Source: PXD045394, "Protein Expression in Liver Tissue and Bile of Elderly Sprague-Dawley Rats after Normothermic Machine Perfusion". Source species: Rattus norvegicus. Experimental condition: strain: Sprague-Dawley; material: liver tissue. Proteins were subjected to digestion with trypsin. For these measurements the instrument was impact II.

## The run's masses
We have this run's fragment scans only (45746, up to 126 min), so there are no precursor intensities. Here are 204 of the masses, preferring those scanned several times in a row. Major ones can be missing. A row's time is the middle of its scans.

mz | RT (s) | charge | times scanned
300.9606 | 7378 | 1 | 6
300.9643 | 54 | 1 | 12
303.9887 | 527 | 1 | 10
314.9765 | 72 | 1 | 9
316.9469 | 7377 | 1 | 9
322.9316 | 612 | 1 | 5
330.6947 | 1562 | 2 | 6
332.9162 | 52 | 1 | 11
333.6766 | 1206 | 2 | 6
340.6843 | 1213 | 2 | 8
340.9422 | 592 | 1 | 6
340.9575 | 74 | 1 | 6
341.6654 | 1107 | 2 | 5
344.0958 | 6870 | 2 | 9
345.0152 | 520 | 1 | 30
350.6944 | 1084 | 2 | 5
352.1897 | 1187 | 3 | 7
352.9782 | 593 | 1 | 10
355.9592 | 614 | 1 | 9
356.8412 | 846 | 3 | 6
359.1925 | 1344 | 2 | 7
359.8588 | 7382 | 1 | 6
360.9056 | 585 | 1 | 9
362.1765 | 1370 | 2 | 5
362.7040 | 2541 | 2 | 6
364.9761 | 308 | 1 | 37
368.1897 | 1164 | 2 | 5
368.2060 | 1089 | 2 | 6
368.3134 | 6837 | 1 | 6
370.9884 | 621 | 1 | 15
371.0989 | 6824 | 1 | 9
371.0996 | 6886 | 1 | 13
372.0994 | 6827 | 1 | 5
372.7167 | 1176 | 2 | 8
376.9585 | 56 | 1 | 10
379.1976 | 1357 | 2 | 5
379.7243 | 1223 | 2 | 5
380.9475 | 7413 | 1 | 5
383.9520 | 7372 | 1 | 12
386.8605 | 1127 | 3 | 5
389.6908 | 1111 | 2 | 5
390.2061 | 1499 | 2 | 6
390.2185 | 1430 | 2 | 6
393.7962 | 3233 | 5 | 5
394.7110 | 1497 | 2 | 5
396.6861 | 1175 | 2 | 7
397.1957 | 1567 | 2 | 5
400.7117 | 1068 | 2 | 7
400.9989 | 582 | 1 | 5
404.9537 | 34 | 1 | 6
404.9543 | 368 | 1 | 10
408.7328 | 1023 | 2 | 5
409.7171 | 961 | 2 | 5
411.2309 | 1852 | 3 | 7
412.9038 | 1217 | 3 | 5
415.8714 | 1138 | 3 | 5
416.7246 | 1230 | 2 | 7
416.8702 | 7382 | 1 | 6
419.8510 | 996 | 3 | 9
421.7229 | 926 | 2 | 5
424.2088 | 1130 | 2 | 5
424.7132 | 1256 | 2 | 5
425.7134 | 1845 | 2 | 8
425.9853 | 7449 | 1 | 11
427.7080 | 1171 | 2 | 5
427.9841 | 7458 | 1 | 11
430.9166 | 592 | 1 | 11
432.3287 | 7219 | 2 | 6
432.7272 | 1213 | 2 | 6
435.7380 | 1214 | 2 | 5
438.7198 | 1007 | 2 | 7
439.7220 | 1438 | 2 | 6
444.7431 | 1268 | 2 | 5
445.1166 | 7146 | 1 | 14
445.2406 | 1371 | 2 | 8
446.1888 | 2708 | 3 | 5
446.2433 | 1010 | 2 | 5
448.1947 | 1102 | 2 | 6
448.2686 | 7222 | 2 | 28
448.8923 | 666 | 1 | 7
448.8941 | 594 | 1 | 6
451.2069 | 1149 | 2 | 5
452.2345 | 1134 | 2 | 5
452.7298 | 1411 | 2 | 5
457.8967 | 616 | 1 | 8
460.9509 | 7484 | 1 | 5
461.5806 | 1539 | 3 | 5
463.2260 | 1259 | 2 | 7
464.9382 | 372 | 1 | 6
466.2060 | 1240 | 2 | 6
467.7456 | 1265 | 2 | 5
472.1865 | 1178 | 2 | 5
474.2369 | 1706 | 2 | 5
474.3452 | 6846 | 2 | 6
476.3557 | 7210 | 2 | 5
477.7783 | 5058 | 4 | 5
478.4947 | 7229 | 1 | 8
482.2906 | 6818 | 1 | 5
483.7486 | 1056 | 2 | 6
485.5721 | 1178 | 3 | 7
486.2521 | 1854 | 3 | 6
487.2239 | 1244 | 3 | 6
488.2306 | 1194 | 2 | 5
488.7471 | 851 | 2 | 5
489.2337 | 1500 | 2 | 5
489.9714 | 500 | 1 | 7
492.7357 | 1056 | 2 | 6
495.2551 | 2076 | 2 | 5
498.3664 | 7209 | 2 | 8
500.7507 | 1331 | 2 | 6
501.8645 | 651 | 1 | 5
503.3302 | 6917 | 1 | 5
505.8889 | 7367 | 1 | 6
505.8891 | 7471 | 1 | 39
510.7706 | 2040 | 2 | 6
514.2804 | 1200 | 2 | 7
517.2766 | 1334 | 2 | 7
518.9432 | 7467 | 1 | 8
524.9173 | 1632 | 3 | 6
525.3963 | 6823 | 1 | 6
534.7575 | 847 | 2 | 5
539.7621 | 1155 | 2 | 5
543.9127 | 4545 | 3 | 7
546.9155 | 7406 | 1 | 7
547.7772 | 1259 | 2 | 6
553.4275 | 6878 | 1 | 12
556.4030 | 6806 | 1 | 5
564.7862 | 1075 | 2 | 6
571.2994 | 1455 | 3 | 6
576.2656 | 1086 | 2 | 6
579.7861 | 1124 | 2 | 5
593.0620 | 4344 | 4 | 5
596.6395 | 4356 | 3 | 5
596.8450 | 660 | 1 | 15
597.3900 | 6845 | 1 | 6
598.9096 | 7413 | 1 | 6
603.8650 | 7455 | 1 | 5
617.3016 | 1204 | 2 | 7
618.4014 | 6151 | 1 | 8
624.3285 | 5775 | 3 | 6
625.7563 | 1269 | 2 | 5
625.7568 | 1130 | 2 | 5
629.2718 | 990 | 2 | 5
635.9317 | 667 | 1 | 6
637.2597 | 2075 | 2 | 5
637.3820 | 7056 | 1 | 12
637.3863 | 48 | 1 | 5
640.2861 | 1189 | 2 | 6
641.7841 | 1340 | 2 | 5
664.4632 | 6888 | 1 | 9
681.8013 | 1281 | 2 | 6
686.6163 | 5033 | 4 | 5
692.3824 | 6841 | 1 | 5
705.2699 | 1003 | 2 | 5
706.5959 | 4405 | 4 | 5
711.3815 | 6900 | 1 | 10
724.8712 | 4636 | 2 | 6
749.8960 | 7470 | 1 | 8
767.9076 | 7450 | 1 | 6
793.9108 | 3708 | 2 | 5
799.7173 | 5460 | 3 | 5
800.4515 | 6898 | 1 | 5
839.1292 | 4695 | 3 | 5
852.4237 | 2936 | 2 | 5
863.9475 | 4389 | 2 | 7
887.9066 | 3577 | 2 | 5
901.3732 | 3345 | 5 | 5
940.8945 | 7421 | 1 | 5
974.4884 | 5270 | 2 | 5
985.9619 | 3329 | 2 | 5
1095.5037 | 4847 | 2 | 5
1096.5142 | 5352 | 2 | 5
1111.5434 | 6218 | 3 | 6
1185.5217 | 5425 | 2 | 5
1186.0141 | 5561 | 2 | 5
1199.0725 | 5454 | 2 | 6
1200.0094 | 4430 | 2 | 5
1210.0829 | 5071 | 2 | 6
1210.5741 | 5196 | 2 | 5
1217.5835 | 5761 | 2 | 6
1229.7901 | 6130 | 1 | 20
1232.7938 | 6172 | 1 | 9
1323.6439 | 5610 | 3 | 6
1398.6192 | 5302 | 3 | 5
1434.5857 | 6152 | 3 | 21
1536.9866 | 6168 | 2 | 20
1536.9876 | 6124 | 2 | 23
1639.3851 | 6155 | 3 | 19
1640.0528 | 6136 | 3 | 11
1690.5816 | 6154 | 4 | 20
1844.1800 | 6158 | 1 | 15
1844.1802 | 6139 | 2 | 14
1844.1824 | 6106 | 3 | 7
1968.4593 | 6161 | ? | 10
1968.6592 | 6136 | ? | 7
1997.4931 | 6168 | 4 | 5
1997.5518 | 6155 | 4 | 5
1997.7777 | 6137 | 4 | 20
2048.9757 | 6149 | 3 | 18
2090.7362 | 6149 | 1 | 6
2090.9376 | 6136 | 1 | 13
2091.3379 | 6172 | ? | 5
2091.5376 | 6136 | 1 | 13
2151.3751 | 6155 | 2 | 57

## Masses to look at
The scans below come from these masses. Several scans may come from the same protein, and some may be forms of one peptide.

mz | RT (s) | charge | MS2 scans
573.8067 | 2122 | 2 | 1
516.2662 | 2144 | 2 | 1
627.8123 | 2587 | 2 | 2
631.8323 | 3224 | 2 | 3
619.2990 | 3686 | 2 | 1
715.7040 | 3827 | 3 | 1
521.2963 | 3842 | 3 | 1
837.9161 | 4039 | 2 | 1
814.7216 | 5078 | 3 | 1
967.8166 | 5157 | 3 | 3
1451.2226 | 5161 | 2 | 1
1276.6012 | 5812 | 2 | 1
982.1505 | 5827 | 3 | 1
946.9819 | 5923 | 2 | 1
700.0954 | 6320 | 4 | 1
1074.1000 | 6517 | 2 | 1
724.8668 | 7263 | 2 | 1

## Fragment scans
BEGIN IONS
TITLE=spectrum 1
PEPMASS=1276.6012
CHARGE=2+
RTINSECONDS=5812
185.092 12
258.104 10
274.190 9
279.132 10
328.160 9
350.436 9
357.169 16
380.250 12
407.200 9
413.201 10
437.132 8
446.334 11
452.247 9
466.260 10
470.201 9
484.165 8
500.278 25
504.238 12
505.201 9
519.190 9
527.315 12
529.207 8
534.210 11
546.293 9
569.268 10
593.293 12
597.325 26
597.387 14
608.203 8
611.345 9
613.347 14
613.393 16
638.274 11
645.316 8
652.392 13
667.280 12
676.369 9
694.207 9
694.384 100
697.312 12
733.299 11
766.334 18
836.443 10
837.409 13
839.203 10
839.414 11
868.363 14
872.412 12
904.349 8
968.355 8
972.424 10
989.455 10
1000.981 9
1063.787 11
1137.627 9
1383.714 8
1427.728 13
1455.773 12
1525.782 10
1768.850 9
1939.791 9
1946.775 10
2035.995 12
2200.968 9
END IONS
Top hit: IGDSTFYEDAAEFEGLLPPPEVR
ID confidence: 0.60
Lower-ranked matches: none of these, probability 0.40
From: Sulfate anion transporter 1 (Slc26a1, P45380), if the peptide is right
Fragment annotation: 274.190 y2, 500.278 y4, 597.325 y5, 694.384 y6, 1768.850 y16, 676.369 y6-H2O, 766.334 b7-H2O, 258.104 int(DAA)

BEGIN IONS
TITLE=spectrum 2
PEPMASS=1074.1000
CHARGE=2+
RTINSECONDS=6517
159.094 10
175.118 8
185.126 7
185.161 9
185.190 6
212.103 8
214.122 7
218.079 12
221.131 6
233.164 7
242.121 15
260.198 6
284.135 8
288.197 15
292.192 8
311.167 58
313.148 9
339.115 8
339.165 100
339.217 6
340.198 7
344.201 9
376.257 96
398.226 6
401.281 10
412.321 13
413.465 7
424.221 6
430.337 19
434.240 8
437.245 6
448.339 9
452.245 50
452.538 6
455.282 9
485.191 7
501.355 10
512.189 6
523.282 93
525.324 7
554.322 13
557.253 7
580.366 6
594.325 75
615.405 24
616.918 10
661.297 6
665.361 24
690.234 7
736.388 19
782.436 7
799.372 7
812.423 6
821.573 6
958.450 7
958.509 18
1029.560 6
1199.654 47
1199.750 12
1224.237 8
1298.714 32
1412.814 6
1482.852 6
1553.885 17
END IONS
Top hit: [-17.0265]-QAGVLAAAALVGLAEAEEVLLR
ID confidence: 0.99
From: Threonine aldolase 1 (Tha1, M0R6H1)
Fragment annotation: 175.118 y1, 288.197 y2, 401.281 y3, 958.509 y8, 1029.560 y9, 1199.654 y11, 1298.714 y12, 1482.852 y14, 1553.885 y15, 339.165 b4, 452.245 b5, 523.282 b6, 594.325 b7, 665.361 b8, 736.388 b9, 434.240 b5-H2O, 212.103 a3, 311.167 a4, 185.126 int(LA), 455.282 int(EVLL)

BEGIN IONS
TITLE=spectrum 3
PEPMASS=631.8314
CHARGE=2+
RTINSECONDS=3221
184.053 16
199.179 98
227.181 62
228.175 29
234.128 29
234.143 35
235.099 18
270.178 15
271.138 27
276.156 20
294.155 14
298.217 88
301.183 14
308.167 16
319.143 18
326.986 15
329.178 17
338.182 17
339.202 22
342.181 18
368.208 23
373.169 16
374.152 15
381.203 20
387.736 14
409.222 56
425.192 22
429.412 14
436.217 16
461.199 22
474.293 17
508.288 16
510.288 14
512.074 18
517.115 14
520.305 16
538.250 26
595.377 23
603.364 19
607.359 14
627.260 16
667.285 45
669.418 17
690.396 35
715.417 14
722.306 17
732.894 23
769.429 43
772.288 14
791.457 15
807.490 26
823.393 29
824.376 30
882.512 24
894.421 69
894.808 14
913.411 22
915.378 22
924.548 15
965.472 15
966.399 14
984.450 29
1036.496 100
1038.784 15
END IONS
Top hit: LLAAAGVEFDEK
ID confidence: 0.99
From: Glutathione S-transferase alpha-1 (Gsta1, P00502)
Fragment annotation: 276.156 y2, 538.250 y4, 667.285 y5, 823.393 y7, 894.421 y8, 965.472 y9, 1036.496 y10, 298.217 b3, 373.169 y3-H2O, 374.152 y3-NH3, 199.179 a2

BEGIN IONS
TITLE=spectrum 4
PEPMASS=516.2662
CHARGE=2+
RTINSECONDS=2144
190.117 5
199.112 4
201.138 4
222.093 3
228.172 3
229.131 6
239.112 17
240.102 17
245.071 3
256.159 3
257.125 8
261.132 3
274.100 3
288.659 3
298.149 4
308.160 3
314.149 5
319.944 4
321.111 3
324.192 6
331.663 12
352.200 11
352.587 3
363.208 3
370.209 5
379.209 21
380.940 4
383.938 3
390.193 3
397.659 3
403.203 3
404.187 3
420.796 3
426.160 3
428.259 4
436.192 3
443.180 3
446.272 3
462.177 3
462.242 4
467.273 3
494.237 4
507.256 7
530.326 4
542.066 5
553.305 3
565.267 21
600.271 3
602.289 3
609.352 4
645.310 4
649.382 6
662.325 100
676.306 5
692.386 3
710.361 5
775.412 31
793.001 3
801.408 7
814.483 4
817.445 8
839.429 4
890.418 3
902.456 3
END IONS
Top hit: QQLPADFGR
ID confidence: 0.99
From: Leucine-rich repeat-containing protein 59 (Lrrc59, Q5RJR8)
Fragment annotation: 379.209 y3, 494.237 y4, 662.325 y6, 331.663 y6^2+, 775.412 y7, 257.125 b2, 370.209 b3, 239.112 b2-H2O, 352.200 b3-H2O, 229.131 a2

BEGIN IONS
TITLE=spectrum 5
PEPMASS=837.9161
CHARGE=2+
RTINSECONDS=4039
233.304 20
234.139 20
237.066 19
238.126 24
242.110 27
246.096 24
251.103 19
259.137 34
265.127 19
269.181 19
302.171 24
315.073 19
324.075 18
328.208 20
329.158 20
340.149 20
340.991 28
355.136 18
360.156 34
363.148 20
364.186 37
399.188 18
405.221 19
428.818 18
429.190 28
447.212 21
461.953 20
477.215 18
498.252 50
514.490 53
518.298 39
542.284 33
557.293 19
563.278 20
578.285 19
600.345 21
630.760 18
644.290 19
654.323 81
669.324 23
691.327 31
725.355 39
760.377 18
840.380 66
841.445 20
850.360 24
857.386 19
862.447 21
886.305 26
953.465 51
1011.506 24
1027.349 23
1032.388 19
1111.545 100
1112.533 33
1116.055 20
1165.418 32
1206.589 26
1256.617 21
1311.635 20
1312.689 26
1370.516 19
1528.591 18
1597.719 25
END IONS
Top hit: SLYSLTGLDAGYSATR
ID confidence: 0.90
From: Sulfate anion transporter 1 (Slc26a1, P45380)
Fragment annotation: 654.323 y6, 725.355 y7, 840.380 y8, 953.465 y9, 1111.545 y11, 1311.635 y13, 364.186 b3, 259.137 y2-NH3, 302.171 int(SLT)

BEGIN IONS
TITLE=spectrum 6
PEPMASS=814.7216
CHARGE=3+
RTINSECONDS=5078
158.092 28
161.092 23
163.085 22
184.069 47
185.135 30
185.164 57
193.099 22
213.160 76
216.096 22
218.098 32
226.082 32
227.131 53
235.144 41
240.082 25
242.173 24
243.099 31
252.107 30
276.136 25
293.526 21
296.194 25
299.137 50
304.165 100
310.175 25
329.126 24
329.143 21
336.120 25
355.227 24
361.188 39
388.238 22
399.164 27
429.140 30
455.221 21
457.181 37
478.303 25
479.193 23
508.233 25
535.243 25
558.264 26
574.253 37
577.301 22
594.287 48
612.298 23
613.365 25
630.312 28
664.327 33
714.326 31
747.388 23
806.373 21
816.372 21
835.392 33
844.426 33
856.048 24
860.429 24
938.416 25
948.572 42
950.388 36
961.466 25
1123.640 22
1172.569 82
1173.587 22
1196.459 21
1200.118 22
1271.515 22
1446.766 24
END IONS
Top hit: no peptide assigned

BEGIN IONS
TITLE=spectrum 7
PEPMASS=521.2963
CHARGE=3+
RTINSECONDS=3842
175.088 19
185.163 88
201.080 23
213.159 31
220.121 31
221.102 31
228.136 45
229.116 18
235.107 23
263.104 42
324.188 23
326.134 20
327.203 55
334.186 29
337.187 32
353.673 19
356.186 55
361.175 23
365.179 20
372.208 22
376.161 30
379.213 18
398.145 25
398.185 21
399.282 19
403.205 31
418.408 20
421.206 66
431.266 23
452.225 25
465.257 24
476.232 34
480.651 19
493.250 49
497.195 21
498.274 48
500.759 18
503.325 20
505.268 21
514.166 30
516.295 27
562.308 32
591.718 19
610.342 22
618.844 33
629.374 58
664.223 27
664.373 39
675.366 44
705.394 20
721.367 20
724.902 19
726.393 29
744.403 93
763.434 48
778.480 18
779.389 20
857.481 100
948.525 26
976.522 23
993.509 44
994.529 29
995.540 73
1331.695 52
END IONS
Top hit: LVNLQHLDLLNNR
ID confidence: 0.99
From: Leucine-rich repeat-containing protein 59 (Lrrc59, Q5RJR8)
Fragment annotation: 403.205 y3, 516.295 y4, 629.374 y5, 744.403 y6, 857.481 y7, 994.529 y8, 675.366 y11^2+, 724.902 y12^2+, 213.159 b2, 327.203 b3, 705.394 b6, 726.393 y6-H2O, 976.522 y8-H2O, 1331.695 y11-H2O, 185.163 a2, 493.250 int(NLQH)

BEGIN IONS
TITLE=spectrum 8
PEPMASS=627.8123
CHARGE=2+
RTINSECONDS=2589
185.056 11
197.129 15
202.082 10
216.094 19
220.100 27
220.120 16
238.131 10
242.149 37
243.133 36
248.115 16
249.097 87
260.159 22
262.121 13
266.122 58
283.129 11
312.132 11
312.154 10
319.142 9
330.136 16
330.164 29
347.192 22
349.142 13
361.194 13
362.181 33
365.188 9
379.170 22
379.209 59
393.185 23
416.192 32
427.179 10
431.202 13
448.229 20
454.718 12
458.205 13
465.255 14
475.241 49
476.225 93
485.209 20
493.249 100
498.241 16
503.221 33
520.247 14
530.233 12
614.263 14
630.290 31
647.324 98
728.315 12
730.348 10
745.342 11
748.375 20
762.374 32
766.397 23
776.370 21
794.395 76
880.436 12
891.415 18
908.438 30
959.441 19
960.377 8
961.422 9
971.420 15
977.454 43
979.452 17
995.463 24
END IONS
Top hit: QHLNPGFNSQL
ID confidence: 0.99
From: Bile acid-CoA:amino acid N-acyltransferase (Baat, Q63276)
Fragment annotation: 260.159 y2, 347.192 y3, 762.374 y7, 266.122 b2, 379.209 b3, 493.249 b4, 647.324 b6, 794.395 b7, 908.438 b8, 454.718 b8^2+, 995.463 b9, 498.241 b9^2+, 242.149 y2-H2O, 243.133 y2-NH3, 330.164 y3-NH3, 745.342 y7-NH3, 248.115 b2-H2O, 249.097 b2-NH3, 361.194 b3-H2O, 362.181 b3-NH3, 475.241 b4-H2O, 476.225 b4-NH3, 630.290 b6-NH3, 776.370 b7-H2O, 891.415 b8-NH3, 977.454 b9-H2O, 238.131 a2, 465.255 a4, 766.397 a7, 880.436 a8, 202.082 int(NS), 416.192 int(NPGF), 503.221 int(PGFNS)

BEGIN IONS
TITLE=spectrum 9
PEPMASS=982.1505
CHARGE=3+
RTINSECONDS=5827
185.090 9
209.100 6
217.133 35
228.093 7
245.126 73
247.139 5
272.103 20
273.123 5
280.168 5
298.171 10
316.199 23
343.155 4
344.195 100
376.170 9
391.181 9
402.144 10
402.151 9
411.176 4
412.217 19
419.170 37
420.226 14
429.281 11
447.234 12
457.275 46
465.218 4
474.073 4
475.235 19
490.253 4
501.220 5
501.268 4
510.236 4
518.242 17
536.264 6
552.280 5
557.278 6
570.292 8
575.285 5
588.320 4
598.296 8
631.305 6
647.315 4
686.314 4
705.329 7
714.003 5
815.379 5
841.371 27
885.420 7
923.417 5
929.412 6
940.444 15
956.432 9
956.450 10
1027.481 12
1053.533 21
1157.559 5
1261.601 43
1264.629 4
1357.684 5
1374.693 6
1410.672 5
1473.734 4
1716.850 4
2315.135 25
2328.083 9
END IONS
Top hit: [+43.0058]-MPFVIPSINWGGEVIPHAAAQEHSWK
ID confidence: 0.85
Lower-ranked matches: none of these, probability 0.15
From: Bile acid-CoA:amino acid N-acyltransferase (Baat, Q63276)
Fragment annotation: 420.226 y3, 557.278 y4, 686.314 y5, 885.420 y7, 956.450 y8, 1027.481 y9, 1261.601 y11, 631.305 y11^2+, 1374.693 y12, 1473.734 y13, 1716.850 y16, 1157.559 y21^2+, 272.103 b2, 419.170 b3, 518.242 b4, 1357.684 y12-NH3, 391.181 a3, 298.171 int(IPS), 343.155 int(GGEV), 344.195 int(PFV), 411.176 int(HSW), 412.217 int(PSIN), 457.275 int(PFVI), 598.296 int(PSINW)

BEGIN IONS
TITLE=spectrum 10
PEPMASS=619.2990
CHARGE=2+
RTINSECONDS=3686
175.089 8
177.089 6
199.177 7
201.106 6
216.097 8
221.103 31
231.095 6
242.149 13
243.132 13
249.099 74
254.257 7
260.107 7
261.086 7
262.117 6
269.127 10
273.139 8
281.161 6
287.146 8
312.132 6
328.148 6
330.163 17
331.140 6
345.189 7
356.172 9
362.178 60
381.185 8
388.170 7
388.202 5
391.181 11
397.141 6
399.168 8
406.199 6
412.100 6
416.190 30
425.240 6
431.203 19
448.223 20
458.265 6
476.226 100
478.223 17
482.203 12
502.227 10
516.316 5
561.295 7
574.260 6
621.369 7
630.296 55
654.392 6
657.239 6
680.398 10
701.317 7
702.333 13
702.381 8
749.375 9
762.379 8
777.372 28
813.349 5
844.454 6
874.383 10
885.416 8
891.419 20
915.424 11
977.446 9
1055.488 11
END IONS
Relative to scan 8, this peptide measures about 17.03 Da lighter. The peaks in common include that scan's y7. Moved by the same mass: scan 8's b2 to 249.099, b3 to 362.178, b4 to 476.226, b6 to 630.296, b7 to 777.372.
Top hit: [-17.0265]-QHLNPGFNSQL
ID confidence: 0.99
From: Bile acid-CoA:amino acid N-acyltransferase (Baat, Q63276)
Fragment annotation: 762.379 y7, 249.099 b2, 362.178 b3, 476.226 b4, 287.146 b5^2+, 630.296 b6, 777.372 b7, 891.419 b8, 242.149 y2-H2O, 243.132 y2-NH3, 330.163 y3-NH3, 874.383 b8-NH3, 221.103 a2, 749.375 a7, 216.097 int(SQ), 262.117 int(FN), 269.127 int(NPG)

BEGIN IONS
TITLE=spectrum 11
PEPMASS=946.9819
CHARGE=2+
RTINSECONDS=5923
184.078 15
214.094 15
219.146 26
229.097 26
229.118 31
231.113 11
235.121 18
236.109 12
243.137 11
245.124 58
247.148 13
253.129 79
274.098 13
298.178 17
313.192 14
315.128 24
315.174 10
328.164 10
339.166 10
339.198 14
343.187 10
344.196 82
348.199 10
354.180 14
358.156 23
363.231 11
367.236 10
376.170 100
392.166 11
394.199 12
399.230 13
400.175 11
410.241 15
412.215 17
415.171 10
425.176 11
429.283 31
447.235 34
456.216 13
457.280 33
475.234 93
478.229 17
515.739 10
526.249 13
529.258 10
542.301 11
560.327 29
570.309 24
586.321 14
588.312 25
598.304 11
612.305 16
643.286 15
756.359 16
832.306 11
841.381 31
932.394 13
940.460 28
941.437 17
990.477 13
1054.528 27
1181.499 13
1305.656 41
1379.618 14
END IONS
Top hit: MPFVIPSINWGGEVIPH
ID confidence: 0.60
Lower-ranked matches: none of these, probability 0.40
From: Bile acid-CoA:amino acid N-acyltransferase (Baat, Q63276), if the peptide is right
Fragment annotation: 253.129 y2, 1305.656 y12, 229.097 b2, 376.170 b3, 475.234 b4, 588.312 b5, 348.199 y3-H2O, 990.477 y9-H2O, 358.156 b3-H2O, 570.309 b5-H2O, 560.327 a5, 344.196 int(PFV), 412.215 int(PSIN), 415.171 int(NWGG), 457.280 int(PFVI)

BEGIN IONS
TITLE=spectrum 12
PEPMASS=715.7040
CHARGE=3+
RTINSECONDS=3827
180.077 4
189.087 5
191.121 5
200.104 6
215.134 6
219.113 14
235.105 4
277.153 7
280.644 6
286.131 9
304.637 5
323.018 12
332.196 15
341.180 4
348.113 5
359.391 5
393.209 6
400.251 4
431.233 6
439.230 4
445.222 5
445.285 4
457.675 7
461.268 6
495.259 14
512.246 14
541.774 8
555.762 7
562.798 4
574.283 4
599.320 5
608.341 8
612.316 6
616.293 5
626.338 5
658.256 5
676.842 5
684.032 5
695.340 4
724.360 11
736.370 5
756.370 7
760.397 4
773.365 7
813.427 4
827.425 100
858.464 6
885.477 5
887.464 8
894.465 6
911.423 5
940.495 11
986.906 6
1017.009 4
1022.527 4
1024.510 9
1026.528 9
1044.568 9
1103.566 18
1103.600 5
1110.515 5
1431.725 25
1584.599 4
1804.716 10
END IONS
Top hit: LPGYATHQVGVAGAVFDVSTR
ID confidence: 0.90
From: Nucleoside diphosphate-linked moiety X motif 6 (Nudt6, P70563)
Fragment annotation: 724.360 y6, 894.465 y8, 1022.527 y10, 431.233 b4, 1024.510 b10, 626.338 b13^2+, 439.230 y8-NH3^2+, 1103.600 y11-H2O, 813.427 y16-H2O^2+

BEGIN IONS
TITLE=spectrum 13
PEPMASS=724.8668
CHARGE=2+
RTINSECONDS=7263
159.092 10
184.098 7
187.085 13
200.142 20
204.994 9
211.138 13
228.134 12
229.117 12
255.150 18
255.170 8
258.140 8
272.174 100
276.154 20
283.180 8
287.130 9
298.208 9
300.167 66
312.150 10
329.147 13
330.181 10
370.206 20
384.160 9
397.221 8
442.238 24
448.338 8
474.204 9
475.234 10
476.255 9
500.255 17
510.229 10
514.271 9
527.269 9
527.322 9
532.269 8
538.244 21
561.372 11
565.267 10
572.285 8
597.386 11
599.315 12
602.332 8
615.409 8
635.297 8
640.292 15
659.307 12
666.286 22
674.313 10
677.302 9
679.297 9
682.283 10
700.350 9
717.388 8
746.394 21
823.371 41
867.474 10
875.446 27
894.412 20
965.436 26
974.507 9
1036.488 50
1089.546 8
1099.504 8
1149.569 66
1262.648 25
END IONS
Relative to scan 3, this peptide measures about 186.07 Da heavier. The peaks in common include that scan's y2, y4, y8 and y10.
Top hit: WLLAAAGVEFDEK
ID confidence: 0.90
From: Glutathione S-transferase alpha-1 (Gsta1, P00502)
Fragment annotation: 276.154 y2, 538.244 y4, 823.371 y7, 894.412 y8, 965.436 y9, 1036.488 y10, 1149.569 y11, 1262.648 y12, 300.167 b2, 258.140 y2-H2O, 510.229 y10-NH3^2+, 272.174 a2, 229.117 int(VE), 298.208 int(LLA), 159.092 immonium W

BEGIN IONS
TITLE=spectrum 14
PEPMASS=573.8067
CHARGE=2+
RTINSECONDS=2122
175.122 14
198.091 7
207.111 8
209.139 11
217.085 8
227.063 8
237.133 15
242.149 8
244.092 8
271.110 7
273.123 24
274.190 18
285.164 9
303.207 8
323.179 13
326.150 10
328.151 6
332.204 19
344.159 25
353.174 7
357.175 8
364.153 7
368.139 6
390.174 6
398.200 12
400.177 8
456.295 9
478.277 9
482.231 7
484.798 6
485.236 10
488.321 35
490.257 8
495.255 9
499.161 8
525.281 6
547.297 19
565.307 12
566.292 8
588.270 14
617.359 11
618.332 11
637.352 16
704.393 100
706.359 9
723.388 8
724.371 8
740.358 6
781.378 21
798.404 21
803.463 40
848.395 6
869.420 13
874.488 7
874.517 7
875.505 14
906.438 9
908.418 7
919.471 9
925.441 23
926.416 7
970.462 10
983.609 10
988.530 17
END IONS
Top hit: ASNAVSESLIR
ID confidence: 0.99
From: Aspartyl aminopeptidase (Dnpep, A6JW17)
Fragment annotation: 175.122 y1, 488.321 y4, 617.359 y5, 704.393 y6, 803.463 y7, 874.488 y8, 988.530 y9, 273.123 b3, 344.159 b4, 326.150 b4-H2O, 565.307 p-NH3^2+

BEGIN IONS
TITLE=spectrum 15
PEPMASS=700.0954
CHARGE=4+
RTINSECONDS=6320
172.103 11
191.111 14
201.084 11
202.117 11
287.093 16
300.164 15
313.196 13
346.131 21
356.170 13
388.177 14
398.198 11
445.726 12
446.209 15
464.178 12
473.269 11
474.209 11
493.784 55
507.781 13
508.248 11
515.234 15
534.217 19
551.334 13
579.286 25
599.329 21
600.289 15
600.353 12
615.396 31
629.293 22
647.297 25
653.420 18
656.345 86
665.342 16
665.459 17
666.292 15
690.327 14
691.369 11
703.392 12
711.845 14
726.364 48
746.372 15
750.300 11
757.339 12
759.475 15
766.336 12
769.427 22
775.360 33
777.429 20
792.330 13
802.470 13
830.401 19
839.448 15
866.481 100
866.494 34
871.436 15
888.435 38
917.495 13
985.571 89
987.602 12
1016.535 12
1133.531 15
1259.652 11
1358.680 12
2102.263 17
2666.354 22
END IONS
Top hit: EFEQIQIFMSSVVDMFPIGPNNVR
ID confidence: 0.90
From: Collagen alpha-5(VI) chain (Col6a5, A0A0G2JTX7)
Fragment annotation: 599.329 y5, 300.164 y5^2+, 656.345 y6, 769.427 y7, 866.481 y8, 1358.680 y12, 534.217 b4, 647.297 b5, 775.360 b6, 888.435 b7, 629.293 b5-H2O, 757.339 b6-H2O

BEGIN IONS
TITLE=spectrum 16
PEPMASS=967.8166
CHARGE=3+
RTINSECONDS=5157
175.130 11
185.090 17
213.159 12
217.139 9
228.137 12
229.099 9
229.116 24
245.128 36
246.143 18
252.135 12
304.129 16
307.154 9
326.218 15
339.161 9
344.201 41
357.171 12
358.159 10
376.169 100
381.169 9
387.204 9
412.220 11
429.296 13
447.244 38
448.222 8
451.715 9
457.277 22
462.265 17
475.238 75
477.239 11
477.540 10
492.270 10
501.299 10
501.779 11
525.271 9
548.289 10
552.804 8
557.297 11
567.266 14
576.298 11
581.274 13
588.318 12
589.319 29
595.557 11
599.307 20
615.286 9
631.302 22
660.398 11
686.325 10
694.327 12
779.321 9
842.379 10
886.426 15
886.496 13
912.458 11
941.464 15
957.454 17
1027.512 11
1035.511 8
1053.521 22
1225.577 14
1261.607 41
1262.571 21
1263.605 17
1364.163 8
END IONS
Against scan 9, the neutral mass is about 43.00 Da lighter. Shared peaks include that scan's y5, y11 and y11^2+. Shifted by that mass: scan 9's b2 to 229.099, b3 to 376.169, b4 to 475.238.
Top hit: MPFVIPSINWGGEVIPHAAAQEHSWK
ID confidence: 0.90
From: Bile acid-CoA:amino acid N-acyltransferase (Baat, Q63276)
Fragment annotation: 686.325 y5, 1027.512 y9, 1261.607 y11, 631.302 y11^2+, 229.099 b2, 376.169 b3, 475.238 b4, 588.318 b5, 358.159 b3-H2O, 447.244 a4, 412.220 int(PSIN)

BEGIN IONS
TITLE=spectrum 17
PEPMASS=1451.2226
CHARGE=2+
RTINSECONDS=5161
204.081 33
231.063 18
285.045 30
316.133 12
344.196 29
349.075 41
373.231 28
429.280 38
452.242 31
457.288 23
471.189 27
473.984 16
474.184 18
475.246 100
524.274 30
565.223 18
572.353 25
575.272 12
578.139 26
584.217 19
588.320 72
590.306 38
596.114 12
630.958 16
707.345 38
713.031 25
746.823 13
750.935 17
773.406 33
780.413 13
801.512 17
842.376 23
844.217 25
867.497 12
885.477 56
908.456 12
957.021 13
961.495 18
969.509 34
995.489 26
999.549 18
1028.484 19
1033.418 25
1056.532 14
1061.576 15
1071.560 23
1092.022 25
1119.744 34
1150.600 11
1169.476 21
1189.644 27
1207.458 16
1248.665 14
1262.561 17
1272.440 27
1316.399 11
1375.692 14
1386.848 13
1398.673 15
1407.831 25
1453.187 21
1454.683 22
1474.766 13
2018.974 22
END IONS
Top hit: MPFVIPSINWGGEVIPHAAAQEHSWK
ID confidence: 0.60
Lower-ranked matches: none of these, probability 0.40
From: Bile acid-CoA:amino acid N-acyltransferase (Baat, Q63276), if the peptide is right
Fragment annotation: 475.246 b4, 588.320 b5, 885.477 b8, 999.549 b9, 1056.532 y19-H2O^2+, 867.497 b8-H2O

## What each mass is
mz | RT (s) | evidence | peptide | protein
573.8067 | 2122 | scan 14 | ASNAVSESLIR | Dnpep
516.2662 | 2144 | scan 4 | QQLPADFGR | Lrrc59
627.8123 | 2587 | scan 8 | QHLNPGFNSQL | Baat
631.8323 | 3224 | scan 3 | LLAAAGVEFDEK | Gsta1
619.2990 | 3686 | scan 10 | [-17.0265]-QHLNPGFNSQL | Baat
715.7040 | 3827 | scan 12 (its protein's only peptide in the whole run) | LPGYATHQVGVAGAVFDVSTR | Nudt6 (rests on one peptide)
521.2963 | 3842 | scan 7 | LVNLQHLDLLNNR | Lrrc59
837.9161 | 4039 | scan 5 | SLYSLTGLDAGYSATR | Slc26a1
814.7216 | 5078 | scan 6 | unknown | -
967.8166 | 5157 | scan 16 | MPFVIPSINWGGEVIPHAAAQEHSWK | Baat
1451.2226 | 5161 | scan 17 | MPFVIPSINWGGEVIPHAAAQEHSWK (uncertain) | Baat, if the peptide is right
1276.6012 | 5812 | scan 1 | IGDSTFYEDAAEFEGLLPPPEVR (uncertain) | Slc26a1, if the peptide is right
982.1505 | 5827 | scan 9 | [+43.0058]-MPFVIPSINWGGEVIPHAAAQEHSWK | Baat
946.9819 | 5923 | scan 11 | MPFVIPSINWGGEVIPH (uncertain) | Baat, if the peptide is right
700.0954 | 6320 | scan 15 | EFEQIQIFMSSVVDMFPIGPNNVR | Col6a5
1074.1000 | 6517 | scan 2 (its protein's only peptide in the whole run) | [-17.0265]-QAGVLAAAALVGLAEAEEVLLR | Tha1 (rests on one peptide)
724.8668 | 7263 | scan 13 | WLLAAAGVEFDEK | Gsta1

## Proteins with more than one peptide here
- Scans 3 and 13: 2 peptides of Glutathione S-transferase alpha-1 (Gsta1, P00502). These scans cover residues 21-33 of its 222 residues.
- Scans 4 and 7: 2 peptides of Leucine-rich repeat-containing protein 59 (Lrrc59, Q5RJR8). These scans cover residues 75-96 of its 307 residues.
- Scans 8, 9, 10 and 16: 2 peptides of Bile acid-CoA:amino acid N-acyltransferase (Baat, Q63276). These scans cover residues 377-402 and 410-420 of its 420 residues. Scans 11 and 17 may belong here too.